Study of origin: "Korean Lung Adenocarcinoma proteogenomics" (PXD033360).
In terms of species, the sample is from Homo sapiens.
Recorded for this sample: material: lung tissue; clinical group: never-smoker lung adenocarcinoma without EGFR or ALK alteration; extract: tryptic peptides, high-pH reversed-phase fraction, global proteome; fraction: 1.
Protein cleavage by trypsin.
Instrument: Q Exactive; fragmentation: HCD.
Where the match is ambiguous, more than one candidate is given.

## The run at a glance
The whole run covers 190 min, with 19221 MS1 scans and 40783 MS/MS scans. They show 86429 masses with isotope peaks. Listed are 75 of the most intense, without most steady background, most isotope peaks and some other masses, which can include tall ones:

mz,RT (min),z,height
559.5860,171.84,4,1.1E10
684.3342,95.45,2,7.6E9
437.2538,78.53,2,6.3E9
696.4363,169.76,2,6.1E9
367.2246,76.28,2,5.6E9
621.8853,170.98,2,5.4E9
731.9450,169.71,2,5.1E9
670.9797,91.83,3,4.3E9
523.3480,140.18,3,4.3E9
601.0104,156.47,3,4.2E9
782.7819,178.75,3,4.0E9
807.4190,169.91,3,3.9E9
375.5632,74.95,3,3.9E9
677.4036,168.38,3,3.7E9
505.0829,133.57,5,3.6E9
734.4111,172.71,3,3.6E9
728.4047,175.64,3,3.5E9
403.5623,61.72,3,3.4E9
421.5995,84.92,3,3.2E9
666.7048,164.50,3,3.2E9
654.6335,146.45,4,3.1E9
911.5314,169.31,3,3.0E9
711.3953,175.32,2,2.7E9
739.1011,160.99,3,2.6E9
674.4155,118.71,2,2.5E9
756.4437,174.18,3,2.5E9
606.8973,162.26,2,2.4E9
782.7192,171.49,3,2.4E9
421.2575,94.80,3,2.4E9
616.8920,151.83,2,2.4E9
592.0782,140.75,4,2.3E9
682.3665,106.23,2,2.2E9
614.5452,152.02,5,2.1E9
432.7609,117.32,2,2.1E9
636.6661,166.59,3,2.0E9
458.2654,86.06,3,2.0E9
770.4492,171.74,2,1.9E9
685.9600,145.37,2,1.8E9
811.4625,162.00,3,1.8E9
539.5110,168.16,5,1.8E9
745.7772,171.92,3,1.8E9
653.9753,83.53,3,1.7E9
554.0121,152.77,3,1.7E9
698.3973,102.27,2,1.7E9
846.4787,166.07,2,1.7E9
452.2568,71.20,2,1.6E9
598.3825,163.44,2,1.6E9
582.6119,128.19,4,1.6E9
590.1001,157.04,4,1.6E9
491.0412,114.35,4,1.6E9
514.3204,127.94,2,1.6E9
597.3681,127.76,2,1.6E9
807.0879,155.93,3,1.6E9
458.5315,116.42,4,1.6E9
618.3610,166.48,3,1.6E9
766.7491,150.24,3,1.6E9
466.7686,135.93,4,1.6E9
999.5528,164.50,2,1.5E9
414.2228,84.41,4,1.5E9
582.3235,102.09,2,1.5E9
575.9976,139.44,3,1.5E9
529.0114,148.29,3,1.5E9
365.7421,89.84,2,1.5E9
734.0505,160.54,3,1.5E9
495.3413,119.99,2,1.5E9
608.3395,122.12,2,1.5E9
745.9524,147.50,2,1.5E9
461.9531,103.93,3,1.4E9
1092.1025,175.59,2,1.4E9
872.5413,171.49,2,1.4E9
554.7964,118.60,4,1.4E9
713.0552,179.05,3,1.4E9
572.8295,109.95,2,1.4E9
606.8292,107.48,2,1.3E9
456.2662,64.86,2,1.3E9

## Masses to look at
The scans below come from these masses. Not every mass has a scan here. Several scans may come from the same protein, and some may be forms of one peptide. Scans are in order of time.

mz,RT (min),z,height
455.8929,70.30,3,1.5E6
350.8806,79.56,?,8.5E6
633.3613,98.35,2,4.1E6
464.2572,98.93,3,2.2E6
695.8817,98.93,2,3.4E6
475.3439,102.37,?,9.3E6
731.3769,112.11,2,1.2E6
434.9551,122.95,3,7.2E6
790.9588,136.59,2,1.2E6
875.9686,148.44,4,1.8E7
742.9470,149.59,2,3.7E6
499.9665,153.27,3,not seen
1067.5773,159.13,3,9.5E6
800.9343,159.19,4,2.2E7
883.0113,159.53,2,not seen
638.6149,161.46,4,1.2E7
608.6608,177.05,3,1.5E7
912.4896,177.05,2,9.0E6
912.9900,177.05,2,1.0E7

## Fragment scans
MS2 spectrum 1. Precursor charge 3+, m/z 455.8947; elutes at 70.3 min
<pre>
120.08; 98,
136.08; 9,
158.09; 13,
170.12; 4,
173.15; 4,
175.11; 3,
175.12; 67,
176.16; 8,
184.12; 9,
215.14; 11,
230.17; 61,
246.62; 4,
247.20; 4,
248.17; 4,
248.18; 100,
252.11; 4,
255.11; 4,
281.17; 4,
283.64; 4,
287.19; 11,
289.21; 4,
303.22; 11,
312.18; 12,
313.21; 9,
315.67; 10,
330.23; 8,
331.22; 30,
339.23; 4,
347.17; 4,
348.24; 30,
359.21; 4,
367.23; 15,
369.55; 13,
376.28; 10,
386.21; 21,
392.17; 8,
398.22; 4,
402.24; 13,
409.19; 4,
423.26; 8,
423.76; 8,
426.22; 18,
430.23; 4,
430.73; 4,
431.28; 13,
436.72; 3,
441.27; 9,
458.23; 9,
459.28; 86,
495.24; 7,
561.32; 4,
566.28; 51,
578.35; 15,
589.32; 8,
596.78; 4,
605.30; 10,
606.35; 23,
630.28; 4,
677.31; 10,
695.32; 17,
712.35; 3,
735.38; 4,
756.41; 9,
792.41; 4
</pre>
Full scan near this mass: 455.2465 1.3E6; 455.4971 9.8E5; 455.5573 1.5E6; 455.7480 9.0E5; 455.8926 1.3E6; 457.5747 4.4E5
Rank 1: [TMT6plex]-TQFEGM[Oxidation]NHR selected as M+1 (90%)
Matched peaks: imm(F) (120.08) | y1-NH3 (158.09) | y1 (175.12) | cleaved tag (230.17) | internal-NH (252.11) | a1 (303.22) | y2 (312.18) | b1 (331.22) | y3-NH3 (409.19) | y3 (426.22) | a2 (431.28) | b2-H2O (441.27) | b2 (459.28) | y5-CH4SO (566.28) | a3 (578.35) | b3-NH3 (589.32) | b3 (606.35) | y5 (630.28) | y6-CH4SO (695.32) | b4 (735.38) | b5 (792.41)

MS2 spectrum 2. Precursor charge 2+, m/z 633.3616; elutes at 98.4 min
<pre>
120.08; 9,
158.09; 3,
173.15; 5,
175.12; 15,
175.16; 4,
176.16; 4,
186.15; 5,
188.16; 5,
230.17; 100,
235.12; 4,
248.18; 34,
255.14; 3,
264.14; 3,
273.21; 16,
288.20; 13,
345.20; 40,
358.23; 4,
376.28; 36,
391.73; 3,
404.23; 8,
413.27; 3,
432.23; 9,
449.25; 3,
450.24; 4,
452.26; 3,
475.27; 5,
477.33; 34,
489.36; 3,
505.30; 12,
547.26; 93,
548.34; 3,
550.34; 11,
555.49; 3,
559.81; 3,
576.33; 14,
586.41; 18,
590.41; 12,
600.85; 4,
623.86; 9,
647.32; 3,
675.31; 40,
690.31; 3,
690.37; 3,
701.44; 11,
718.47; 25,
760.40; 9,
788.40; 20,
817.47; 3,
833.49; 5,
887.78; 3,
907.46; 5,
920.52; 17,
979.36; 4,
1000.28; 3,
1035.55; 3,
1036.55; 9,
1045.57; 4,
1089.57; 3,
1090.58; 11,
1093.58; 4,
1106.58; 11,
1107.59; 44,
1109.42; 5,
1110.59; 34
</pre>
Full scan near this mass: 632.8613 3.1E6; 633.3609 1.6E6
Rank 1: [TMT6plex]-DSDQLTK[TMT6plex] selected as M+1 (99%)
Matched peaks: cleaved tag (230.17) | b1 (345.20) | y1 (376.28) | a2 (404.23) | b2 (432.23) | y2 (477.33) | b3 (547.26) | y3 (590.41) | prec-H2O 2+ (623.86) | a4 (647.32) | b4 (675.31) | y4-NH3 (701.44) | y4 (718.47) | a5 (760.40) | b5 (788.40) | y5 (833.49) | y6 (920.52)

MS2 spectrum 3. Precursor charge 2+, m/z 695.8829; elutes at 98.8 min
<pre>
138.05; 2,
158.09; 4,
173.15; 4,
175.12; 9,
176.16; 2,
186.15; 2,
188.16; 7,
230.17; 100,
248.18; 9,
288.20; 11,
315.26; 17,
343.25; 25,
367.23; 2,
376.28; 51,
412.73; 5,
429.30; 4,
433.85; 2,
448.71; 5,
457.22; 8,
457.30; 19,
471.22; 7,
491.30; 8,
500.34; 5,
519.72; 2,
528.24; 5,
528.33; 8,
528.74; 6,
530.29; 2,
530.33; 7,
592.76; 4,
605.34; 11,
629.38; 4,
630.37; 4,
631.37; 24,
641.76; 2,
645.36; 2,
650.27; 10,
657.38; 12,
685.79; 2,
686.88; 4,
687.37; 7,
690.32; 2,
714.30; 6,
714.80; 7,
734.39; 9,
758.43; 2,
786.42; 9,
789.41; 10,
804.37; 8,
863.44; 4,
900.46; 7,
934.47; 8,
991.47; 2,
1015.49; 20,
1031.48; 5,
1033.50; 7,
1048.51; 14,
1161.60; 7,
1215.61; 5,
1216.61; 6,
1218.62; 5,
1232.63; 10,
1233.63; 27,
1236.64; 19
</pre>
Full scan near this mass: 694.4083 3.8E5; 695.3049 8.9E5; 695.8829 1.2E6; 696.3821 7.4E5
Rank 1: [TMT6plex]-LNAEENDK[TMT6plex] (99%)
Matched peaks: cleaved tag (230.17) | a1 (315.26) | b1 (343.25) | y1 (376.28) | a2 (429.30) | b2 (457.30) | y2 (491.30) | a3 (500.34) | b3 (528.33) | y3 (605.34) | a4 (629.38) | b4 (657.38) | prec-H2O 2+ (686.88) | prec-NH3 2+ (687.37) | y4 (734.39) | a5 (758.43) | b5 (786.42) | b6 (900.46) | y6 (934.47) | b7 (1015.49) | y7-NH3 (1031.48) | y7 (1048.51)

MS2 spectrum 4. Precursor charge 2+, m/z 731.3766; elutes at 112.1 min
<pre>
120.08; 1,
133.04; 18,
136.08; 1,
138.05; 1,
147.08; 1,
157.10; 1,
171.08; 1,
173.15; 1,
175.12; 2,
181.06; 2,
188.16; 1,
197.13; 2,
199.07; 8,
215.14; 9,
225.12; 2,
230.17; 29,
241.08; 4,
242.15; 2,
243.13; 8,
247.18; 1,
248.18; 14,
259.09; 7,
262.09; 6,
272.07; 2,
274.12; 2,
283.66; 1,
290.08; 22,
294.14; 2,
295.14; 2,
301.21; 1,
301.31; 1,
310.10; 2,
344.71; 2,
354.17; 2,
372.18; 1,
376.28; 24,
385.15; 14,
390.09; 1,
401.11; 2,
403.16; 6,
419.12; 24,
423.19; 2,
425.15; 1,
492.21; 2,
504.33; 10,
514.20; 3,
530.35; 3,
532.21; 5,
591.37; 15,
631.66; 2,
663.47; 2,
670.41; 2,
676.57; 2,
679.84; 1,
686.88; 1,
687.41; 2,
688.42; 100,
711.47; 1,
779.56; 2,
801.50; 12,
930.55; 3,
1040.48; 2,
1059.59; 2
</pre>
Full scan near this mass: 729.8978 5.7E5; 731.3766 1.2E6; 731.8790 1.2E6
Rank 1: ELC[Carbamidomethyl]EELPSQK[TMT6plex] (99%)
Matched peaks: imm(C(cam)) (133.04) | a2 (215.14) | b2-H2O (225.12) | cleaved tag (230.17) | internal-EE-H2O (241.08) | b2 (243.13) | internal-EE (259.09) | internal-C[Carbamidomethyl]E-CO (262.09) | internal-C[Carbamidomethyl]E-H2O (272.07) | internal-LC[Carbamidomethyl] (274.12) | internal-C[Carbamidomethyl]E (290.08) | internal-EEL-H2O (354.17) | internal-EEL (372.18) | y1 (376.28) | b3-H2O (385.15) | internal-C[Carbamidomethyl]EE-H2O (401.11) | b3 (403.16) | internal-C[Carbamidomethyl]EE (419.12) | y2 (504.33) | b4-H2O (514.20) | b4 (532.21) | y3 (591.37) | y4-H2O (670.41) | y4 (688.42) | y5 (801.50) | y6 (930.55) | y7 (1059.59)

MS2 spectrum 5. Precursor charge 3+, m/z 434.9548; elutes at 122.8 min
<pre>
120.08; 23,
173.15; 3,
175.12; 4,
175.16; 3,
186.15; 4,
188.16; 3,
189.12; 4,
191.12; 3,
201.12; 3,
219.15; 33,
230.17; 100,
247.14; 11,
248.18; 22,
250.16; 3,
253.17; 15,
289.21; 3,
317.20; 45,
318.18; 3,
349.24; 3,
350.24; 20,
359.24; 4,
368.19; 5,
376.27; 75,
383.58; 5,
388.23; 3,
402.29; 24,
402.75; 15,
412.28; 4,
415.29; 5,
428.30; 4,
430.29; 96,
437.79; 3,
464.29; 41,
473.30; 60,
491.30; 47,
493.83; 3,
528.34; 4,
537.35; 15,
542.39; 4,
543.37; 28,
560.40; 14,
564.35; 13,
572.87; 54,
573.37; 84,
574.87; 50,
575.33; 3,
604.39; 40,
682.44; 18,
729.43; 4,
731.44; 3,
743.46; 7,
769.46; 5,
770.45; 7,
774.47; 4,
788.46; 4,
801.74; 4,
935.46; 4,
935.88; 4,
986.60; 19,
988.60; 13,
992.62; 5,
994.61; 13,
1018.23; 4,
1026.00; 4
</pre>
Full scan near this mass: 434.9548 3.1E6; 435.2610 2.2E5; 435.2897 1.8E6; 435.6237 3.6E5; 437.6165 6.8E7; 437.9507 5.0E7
Rank 1: [TMT6plex]-SLIRLDK[TMT6plex] (90%)
Matched peaks: cleaved tag (230.17) | a1 (289.21) | b1 (317.20) | b4 2+ (350.24) | y1 (376.27) | a2 (402.29) | b2-H2O (412.28) | b2 (430.29) | b6 2+ (464.29) | y2 (491.30) | y6 2+ (493.83) | b3 (543.37) | y3 (604.39) | b4-NH3 (682.44) | y4-NH3 (743.46)

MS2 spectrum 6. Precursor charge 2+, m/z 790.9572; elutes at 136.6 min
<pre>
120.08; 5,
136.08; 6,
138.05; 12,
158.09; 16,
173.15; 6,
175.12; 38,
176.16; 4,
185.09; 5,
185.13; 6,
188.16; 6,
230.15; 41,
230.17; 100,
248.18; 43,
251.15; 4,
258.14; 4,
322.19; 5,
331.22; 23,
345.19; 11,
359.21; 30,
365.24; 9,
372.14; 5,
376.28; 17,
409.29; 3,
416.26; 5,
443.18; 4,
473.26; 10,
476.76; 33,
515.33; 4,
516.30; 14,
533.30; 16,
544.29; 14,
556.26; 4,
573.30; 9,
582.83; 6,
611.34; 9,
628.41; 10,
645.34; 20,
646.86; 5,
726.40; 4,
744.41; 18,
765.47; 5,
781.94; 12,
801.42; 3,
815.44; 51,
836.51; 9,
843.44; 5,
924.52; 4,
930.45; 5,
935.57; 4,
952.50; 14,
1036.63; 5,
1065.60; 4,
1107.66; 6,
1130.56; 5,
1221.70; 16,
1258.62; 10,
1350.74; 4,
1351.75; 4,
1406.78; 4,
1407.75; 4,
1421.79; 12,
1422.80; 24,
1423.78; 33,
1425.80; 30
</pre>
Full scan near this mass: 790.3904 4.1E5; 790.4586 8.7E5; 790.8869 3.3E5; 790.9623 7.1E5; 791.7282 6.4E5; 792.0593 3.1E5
Rank 1: [TMT6plex]-ENATVAHLVGALR selected as M+1 (99%)
Matched peaks: y1-NH3 (158.09) | y1 (175.12) | internal-AL (185.13) | cleaved tag (230.17) | internal-HL (251.15) | internal-AHL (322.19) | a1 (331.22) | b1 (359.21) | y4 (416.26) | b2 (473.26) | b7 2+ (476.76) | y5 (515.33) | a3 (516.30) | b8 2+ (533.30) | b3 (544.29) | b9 2+ (582.83) | b10 2+ (611.34) | y6 (628.41) | b4 (645.34) | b11 2+ (646.86) | b5-H2O (726.40) | b5 (744.41) | y7 (765.47) | prec-NH3 2+ (781.94) | b6 (815.44) | y8 (836.51) | a7 (924.52) | y9 (935.57) | b7 (952.50) | y10 (1036.63) | b8 (1065.60) | y11 (1107.66)

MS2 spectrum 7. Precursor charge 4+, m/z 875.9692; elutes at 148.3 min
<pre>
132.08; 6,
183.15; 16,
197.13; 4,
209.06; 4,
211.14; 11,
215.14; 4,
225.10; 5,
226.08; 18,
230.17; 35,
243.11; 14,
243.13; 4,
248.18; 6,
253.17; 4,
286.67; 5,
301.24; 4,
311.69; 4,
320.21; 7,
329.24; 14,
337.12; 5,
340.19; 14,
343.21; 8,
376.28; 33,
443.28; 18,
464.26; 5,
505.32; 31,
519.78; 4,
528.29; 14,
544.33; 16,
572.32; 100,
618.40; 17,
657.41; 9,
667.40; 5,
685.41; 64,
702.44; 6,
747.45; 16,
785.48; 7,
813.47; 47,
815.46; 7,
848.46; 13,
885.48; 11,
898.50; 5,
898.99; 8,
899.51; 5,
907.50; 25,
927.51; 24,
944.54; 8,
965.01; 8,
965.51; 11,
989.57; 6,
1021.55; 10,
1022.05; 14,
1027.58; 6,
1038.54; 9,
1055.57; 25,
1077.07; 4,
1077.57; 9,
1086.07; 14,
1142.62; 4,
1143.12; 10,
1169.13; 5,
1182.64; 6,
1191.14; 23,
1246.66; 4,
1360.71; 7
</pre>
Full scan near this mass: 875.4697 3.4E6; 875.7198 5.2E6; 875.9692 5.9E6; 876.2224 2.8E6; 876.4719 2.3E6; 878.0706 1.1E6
Rank 1: [TMT6plex]-VNELQNQPLELDTM[Oxidation]LRNEQLEEIEK[TMT6plex] selected as M+1 (75%); else [TMT6plex]-VNELQNQP[Oxidation]LELDTMLRNEQLEEIEK[TMT6plex] selected as M+1 (20%)
The doubt is over which residue is modified.
Matched peaks (top candidate): internal-PL-CO (183.15) | internal-PL (211.14) | internal-EL-CO (215.14) | cleaved tag (230.17) | internal-QN (243.11) | internal-EL (243.13) | y2 2+ (253.17) | a1 (301.24) | b1 (329.24) | internal-PLE (340.19) | y1 (376.28) | b2 (443.28) | y2 (505.32) | a3 (544.33) | b3 (572.32) | y3 (618.40) | a4 (657.41) | b4-H2O (667.40) | b4 (685.41) | y4 (747.45) | a5 (785.48) | b5 (813.47) | a6 (899.51) | b6 (927.51) | y6 (989.57) | a7 (1027.58) | b7-NH3 (1038.54) | b7 (1055.57) | y9 (1360.71)

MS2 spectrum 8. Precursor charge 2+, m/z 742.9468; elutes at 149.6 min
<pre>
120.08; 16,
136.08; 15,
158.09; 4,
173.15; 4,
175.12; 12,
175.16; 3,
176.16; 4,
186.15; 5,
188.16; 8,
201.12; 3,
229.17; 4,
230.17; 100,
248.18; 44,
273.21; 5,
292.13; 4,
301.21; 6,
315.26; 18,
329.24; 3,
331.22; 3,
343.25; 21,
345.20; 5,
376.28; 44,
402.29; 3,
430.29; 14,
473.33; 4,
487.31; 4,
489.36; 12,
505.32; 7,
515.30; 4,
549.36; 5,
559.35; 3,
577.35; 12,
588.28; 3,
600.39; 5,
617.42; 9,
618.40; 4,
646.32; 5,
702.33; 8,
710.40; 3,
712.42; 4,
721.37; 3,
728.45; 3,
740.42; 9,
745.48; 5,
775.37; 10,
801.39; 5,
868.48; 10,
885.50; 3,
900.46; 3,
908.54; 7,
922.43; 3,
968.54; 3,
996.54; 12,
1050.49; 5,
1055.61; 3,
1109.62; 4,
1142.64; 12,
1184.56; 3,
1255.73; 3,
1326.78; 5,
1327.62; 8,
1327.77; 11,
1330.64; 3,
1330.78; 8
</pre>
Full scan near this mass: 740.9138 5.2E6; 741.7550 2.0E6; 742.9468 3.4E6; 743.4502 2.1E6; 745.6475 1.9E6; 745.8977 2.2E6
Rank 1: [TMT6plex]-ISFYQQIK[TMT6plex] (99%)
Matched peaks: imm(F) (120.08) | imm(Y) (136.08) | cleaved tag (230.17) | internal-YQ (292.13) | a1 (315.26) | b1 (343.25) | y1 (376.28) | a2 (402.29) | b2 (430.29) | y2 (489.36) | a3 (549.36) | b3-H2O (559.35) | b3 (577.35) | y3-NH3 (600.39) | y3 (617.42) | y4-NH3 (728.45) | b4 (740.42) | y4 (745.48) | b5 (868.48) | y5 (908.54) | a6 (968.54) | b6 (996.54) | y6 (1055.61) | b7 (1109.62) | y7 (1142.64)

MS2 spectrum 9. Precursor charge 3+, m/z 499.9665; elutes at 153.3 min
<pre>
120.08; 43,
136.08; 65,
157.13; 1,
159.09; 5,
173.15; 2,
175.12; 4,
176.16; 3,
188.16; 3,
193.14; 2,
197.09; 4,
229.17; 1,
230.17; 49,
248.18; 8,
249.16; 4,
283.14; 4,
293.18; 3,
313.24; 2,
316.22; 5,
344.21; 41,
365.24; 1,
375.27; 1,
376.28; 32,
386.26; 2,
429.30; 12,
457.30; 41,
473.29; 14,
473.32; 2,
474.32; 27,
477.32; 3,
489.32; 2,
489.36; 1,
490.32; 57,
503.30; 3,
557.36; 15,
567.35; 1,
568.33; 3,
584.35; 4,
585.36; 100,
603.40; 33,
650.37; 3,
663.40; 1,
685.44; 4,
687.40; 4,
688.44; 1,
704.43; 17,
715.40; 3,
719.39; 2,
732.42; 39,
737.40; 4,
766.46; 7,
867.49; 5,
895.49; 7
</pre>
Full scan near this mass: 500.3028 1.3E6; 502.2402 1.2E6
Rank 1: [TMT6plex]-NLQFYLNK[TMT6plex] (99%)
Matched peaks: imm(F) (120.08) | imm(Y) (136.08) | cleaved tag (230.17) | a1 (316.22) | b1 (344.21) | y1 (376.28) | a2 (429.30) | b2 (457.30) | y2-NH3 (473.29) | y2 (490.32) | a3 (557.36) | b3-H2O (567.35) | b3-NH3 (568.33) | b3 (585.36) | y3 (603.40) | a4 (704.43) | b4-NH3 (715.40) | b4 (732.42) | y4 (766.46) | a5 (867.49) | b5 (895.49)

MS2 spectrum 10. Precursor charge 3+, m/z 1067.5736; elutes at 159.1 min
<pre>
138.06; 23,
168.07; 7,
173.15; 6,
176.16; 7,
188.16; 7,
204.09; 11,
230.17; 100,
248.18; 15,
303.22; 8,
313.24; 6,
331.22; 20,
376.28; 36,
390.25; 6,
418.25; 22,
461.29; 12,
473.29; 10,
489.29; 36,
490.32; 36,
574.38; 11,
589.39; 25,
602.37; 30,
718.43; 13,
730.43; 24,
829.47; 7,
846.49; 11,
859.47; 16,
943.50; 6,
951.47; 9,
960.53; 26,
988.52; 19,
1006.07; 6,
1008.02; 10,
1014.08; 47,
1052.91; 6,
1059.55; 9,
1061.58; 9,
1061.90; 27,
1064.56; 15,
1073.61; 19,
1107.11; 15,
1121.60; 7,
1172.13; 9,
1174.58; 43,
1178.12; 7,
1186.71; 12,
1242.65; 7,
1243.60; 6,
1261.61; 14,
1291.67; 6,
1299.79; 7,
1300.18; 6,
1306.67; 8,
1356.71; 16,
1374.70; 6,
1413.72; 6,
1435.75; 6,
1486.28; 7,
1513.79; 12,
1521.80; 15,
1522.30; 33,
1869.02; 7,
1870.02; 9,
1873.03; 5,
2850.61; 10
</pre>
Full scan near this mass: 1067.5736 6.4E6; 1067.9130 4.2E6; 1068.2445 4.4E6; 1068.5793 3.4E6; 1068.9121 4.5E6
Rank 1: [TMT6plex]-TSALQEEADSIQRNELLLNQEVNK[TMT6plex] (99%)
Matched peaks: cleaved tag (230.17) | a1 (303.22) | b1 (331.22) | y1 (376.28) | a2 (390.25) | b2 (418.25) | a3 (461.29) | y2-NH3 (473.29) | b3 (489.29) | y2 (490.32) | a4 (574.38) | y3 (589.39) | b4 (602.37) | y4 (718.43) | b5 (730.43) | y5-NH3 (829.47) | y5 (846.49) | b6 (859.47) | y6-NH3 (943.50) | b15 2+ (951.47) | y6 (960.53) | b7 (988.52) | b16 2+ (1008.02) | y15 2+ (1014.08) | b8 (1059.55) | prec-H2O 3+ (1061.58) | prec-NH3 3+ (1061.90) | b17 2+ (1064.56) | y7 (1073.61) | y17 2+ (1107.11) | b9 (1174.58) | b19 2+ (1178.12) | y8 (1186.71) | b10-H2O (1243.60) | b10 (1261.61) | y20-NH3 2+ (1291.67) | y9 (1299.79) | y20 2+ (1300.18) | b21 2+ (1306.67) | y21 2+ (1356.71) | b11 (1374.70) | y23 2+ (1435.75)

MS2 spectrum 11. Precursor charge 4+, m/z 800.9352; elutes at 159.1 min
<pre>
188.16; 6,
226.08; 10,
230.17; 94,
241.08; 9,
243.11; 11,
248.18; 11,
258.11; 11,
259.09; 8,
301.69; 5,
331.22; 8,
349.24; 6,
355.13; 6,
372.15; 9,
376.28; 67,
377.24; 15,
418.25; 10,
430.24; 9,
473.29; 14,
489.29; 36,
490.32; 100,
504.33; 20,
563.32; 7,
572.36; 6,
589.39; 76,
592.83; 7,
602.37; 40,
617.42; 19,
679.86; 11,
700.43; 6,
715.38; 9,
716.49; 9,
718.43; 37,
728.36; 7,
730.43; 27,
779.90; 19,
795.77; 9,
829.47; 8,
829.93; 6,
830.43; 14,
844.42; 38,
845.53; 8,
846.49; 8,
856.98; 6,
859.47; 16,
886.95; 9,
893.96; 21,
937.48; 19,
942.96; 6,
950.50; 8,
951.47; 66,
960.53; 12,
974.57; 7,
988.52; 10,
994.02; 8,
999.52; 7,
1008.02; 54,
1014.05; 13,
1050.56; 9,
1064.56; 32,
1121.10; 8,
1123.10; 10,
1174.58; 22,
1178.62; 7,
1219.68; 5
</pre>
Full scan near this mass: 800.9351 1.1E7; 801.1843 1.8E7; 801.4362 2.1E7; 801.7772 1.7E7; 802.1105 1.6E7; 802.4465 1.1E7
Same neutral mass as scan 10, at another charge and at about the same time. Shared peaks include scan 10's b16 2+, b17 2+, y1, y2, y3, y4, y5 and y6.
Rank 1: [TMT6plex]-TSALQEEADSIQRNELLLNQEVNK[TMT6plex] (99%)
Matched peaks: cleaved tag (230.17) | internal-EE-H2O (241.08) | internal-NQ (243.11) | internal-QE (258.11) | internal-EE (259.09) | b1 (331.22) | internal-NQE (372.15) | y1 (376.28) | b2 (418.25) | y2-NH3 (473.29) | b3 (489.29) | y2 (490.32) | y3-NH3 (572.36) | y3 (589.39) | b4 (602.37) | y4-H2O (700.43) | y4 (718.43) | b5 (730.43) | y5-NH3 (829.47) | b13 2+ (829.93) | y5 (846.49) | b6 (859.47) | b14 2+ (886.95) | b15-NH3 2+ (942.96) | b15 2+ (951.47) | y6 (960.53) | b7 (988.52) | b16 2+ (1008.02) | b17 2+ (1064.56) | b18 2+ (1121.10) | b9 (1174.58)

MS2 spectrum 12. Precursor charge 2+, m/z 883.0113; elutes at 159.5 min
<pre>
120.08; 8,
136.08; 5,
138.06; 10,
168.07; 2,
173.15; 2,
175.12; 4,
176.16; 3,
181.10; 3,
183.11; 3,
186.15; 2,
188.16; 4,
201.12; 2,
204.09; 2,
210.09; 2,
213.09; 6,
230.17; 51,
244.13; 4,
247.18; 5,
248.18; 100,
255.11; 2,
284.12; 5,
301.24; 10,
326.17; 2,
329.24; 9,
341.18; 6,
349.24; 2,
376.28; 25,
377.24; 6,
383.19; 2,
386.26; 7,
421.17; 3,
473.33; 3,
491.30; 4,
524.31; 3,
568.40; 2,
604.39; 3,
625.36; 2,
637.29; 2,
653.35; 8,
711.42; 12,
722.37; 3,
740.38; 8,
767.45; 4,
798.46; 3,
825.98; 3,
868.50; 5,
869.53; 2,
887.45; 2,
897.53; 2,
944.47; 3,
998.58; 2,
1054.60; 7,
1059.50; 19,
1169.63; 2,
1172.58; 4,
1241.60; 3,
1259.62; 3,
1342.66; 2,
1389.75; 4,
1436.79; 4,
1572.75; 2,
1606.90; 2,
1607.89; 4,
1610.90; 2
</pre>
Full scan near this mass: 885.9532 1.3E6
Rank 1: [TMT6plex]-VGPLDSVTYLDK[TMT6plex] (99%)
Matched peaks: imm(Y) (136.08) | cleaved tag (230.17) | a1 (301.24) | internal-PLD (326.17) | b1 (329.24) | y1 (376.28) | internal-GPLD (383.19) | b2 (386.26) | y2 (491.30) | y3 (604.39) | b5 (711.42) | y4 (767.45) | b6 (798.46) | y5 (868.50) | a7 (869.53) | b7 (897.53) | b8 (998.58) | y7 (1054.60) | y8 (1169.63) | b11 (1389.75) | y11 (1436.79)

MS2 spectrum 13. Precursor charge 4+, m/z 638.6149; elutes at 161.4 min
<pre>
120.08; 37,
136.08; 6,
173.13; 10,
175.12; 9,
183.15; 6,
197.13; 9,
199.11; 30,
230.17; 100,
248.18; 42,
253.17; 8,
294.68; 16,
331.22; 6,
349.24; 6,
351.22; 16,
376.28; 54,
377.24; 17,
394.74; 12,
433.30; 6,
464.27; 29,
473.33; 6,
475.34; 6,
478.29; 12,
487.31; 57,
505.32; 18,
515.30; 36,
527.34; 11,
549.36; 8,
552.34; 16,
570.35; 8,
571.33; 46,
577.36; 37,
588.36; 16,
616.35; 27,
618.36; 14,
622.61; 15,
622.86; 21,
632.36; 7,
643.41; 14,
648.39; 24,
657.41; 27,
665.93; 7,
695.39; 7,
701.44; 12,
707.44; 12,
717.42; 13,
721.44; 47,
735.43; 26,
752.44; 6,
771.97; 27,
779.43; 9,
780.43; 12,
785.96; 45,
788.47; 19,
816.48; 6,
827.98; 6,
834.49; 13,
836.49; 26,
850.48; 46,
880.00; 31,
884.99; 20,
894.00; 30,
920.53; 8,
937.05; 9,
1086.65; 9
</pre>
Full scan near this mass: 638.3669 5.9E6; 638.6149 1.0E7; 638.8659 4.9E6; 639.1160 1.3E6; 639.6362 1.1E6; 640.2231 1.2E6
Rank 1: [TMT6plex]-FSLASVLRPLQEESIM[Oxidation]EK[TMT6plex] (90%)
Matched peaks: imm(F) (120.08) | cleaved tag (230.17) | y2 2+ (253.17) | a1 (349.24) | y1 (376.28) | b1 (377.24) | b2 (464.27) | y2-H2O (487.31) | y2 (505.32) | a3 (549.36) | b8 2+ (552.34) | b3 (577.36) | y3-CH4SO (588.36) | prec-CH4SO 4+ (622.61) | prec-CH4SO 4+ M+1 (622.86) | b4 (648.39) | b10 2+ (657.41) | y4-CH4SO (701.44) | b5-H2O (717.42) | b11 2+ (721.44) | b5 (735.43) | b12 2+ (785.96) | y5-CH4SO (788.47) | b6-H2O (816.48) | b6 (834.49) | b13 2+ (850.48) | b14-H2O 2+ (884.99) | b14 2+ (894.00) | b8-NH3 (1086.65)

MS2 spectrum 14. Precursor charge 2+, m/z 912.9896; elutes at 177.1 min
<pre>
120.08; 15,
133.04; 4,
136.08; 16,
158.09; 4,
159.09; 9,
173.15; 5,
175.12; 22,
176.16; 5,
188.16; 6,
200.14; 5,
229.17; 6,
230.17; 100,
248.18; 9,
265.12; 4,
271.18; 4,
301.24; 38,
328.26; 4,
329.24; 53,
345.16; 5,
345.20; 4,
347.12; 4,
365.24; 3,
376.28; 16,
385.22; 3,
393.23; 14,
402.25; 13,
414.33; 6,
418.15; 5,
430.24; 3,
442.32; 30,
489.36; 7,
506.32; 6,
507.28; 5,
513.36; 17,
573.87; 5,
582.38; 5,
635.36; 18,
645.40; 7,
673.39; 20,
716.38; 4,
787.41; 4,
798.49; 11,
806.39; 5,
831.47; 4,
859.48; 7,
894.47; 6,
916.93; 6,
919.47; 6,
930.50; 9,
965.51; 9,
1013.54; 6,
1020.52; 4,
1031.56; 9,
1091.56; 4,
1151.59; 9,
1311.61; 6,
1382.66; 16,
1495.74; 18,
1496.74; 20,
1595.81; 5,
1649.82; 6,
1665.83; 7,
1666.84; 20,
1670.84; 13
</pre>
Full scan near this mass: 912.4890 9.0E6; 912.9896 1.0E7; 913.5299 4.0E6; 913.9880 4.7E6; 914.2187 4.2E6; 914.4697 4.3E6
Rank 1: [TMT6plex]-VLAC[Carbamidomethyl]WATYVENLR selected as M+1 (99%)
Matched peaks: imm(C(cam)) (133.04) | imm(Y) (136.08) | y1-NH3 (158.09) | imm(W) (159.09) | y1 (175.12) | cleaved tag (230.17) | internal-TY (265.12) | y2-NH3 (271.18) | a1 (301.24) | b1 (329.24) | internal-LAC[Carbamidomethyl] (345.16) | internal-C[Carbamidomethyl]W (347.12) | y3-NH3 (385.22) | y3 (402.25) | a2 (414.33) | internal-AC[Carbamidomethyl]W (418.15) | b2 (442.32) | b3 (513.36) | a4 (645.40) | b4 (673.39) | a5 (831.47) | b5 (859.48) | y7 (894.47) | b6 (930.50) | y8 (965.51) | b7-H2O (1013.54) | b7 (1031.56) | y9 (1151.59) | y10 (1311.61) | y11 (1382.66) | y12 (1495.74) | y12 M+1 (1496.74)

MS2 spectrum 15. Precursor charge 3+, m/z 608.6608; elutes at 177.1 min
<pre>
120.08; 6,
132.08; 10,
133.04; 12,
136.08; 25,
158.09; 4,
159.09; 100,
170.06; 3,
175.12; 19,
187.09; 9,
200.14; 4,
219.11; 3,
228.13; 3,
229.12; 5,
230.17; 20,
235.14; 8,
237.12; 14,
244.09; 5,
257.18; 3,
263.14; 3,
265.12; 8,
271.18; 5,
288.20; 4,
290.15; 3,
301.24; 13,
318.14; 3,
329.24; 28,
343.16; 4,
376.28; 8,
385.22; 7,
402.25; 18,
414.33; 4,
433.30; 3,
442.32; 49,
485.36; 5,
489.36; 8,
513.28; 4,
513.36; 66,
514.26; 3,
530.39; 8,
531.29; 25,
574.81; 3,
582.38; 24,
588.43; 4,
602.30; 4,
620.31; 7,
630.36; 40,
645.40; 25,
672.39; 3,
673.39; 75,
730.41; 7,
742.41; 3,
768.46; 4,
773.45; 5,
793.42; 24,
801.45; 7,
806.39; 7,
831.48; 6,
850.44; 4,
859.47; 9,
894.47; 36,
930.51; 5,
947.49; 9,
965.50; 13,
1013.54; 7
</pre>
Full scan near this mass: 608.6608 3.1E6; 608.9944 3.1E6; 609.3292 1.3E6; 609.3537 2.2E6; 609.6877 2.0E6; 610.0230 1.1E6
Rank 1: [TMT6plex]-VLAC[Carbamidomethyl]WATYVENLR (99%)
Matched peaks: imm(C(cam)) (133.04) | imm(Y) (136.08) | y1-NH3 (158.09) | imm(W) (159.09) | y1 (175.12) | internal-NL-CO (200.14) | internal-NL (228.13) | internal-VE (229.12) | cleaved tag (230.17) | internal-YV-CO (235.14) | internal-TY-CO (237.12) | internal-EN (244.09) | internal-YV (263.14) | internal-TY (265.12) | y2-NH3 (271.18) | y2 (288.20) | a1 (301.24) | b1 (329.24) | internal-VEN (343.16) | y3-NH3 (385.22) | y3 (402.25) | a2 (414.33) | b2 (442.32) | a3 (485.36) | y4-H2O (513.28) | b3 (513.36) | y4-NH3 (514.26) | y4 (531.29) | y5 (630.36) | a4 (645.40) | b4 (673.39) | y6 (793.42) | a5 (831.48) | b5 (859.47) | y7 (894.47) | b6 (930.51) | y8-H2O (947.49) | y8 (965.50) | b7-H2O (1013.54)

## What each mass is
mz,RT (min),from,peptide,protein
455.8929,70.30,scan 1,[TMT6plex]-TQFEGM[Oxidation]NHR selected as M+1,SYNE2
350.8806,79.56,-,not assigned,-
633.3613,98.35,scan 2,[TMT6plex]-DSDQLTK[TMT6plex] selected as M+1,SYNE2
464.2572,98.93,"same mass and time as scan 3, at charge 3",[TMT6plex]-LNAEENDK[TMT6plex],SYNE2
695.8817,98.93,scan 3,[TMT6plex]-LNAEENDK[TMT6plex],SYNE2
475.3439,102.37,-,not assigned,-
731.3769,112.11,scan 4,ELC[Carbamidomethyl]EELPSQK[TMT6plex],SYNE2
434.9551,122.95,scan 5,[TMT6plex]-SLIRLDK[TMT6plex],SYNE2
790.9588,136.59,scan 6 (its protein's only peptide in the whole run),[TMT6plex]-ENATVAHLVGALR selected as M+1,FADD (rests on one peptide)
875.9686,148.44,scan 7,[TMT6plex]-VNELQNQPLELDTM[Oxidation]LRNEQLEEIEK[TMT6plex] selected as M+1 (site uncertain),SYNE2
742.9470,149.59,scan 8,[TMT6plex]-ISFYQQIK[TMT6plex],SYNE2
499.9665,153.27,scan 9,[TMT6plex]-NLQFYLNK[TMT6plex],SYNE2
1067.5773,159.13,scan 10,[TMT6plex]-TSALQEEADSIQRNELLLNQEVNK[TMT6plex],SYNE2
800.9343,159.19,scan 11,[TMT6plex]-TSALQEEADSIQRNELLLNQEVNK[TMT6plex],SYNE2
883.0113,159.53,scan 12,[TMT6plex]-VGPLDSVTYLDK[TMT6plex],SYNE2
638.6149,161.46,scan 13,[TMT6plex]-FSLASVLRPLQEESIM[Oxidation]EK[TMT6plex],SYNE2
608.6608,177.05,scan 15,[TMT6plex]-VLAC[Carbamidomethyl]WATYVENLR,SYNE2
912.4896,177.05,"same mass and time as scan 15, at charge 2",[TMT6plex]-VLAC[Carbamidomethyl]WATYVENLR,SYNE2
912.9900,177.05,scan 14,[TMT6plex]-VLAC[Carbamidomethyl]WATYVENLR selected as M+1,SYNE2

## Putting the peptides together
- Scans 1, 2, 3, 4, 5, 7, 8, 9, 10, 11, 12, 13, 14 and 15: 12 peptides of Nesprin-2 (SYNE2, Q8WXH0). These scans cover residues 584-596, 1001-1010, 1089-1106, 1306-1314, 1469-1475, 1600-1607, 2436-2460, 2548-2559, 2952-2975, 3125-3132, 4878-4885 and 4952-4958 of its 6885 residues.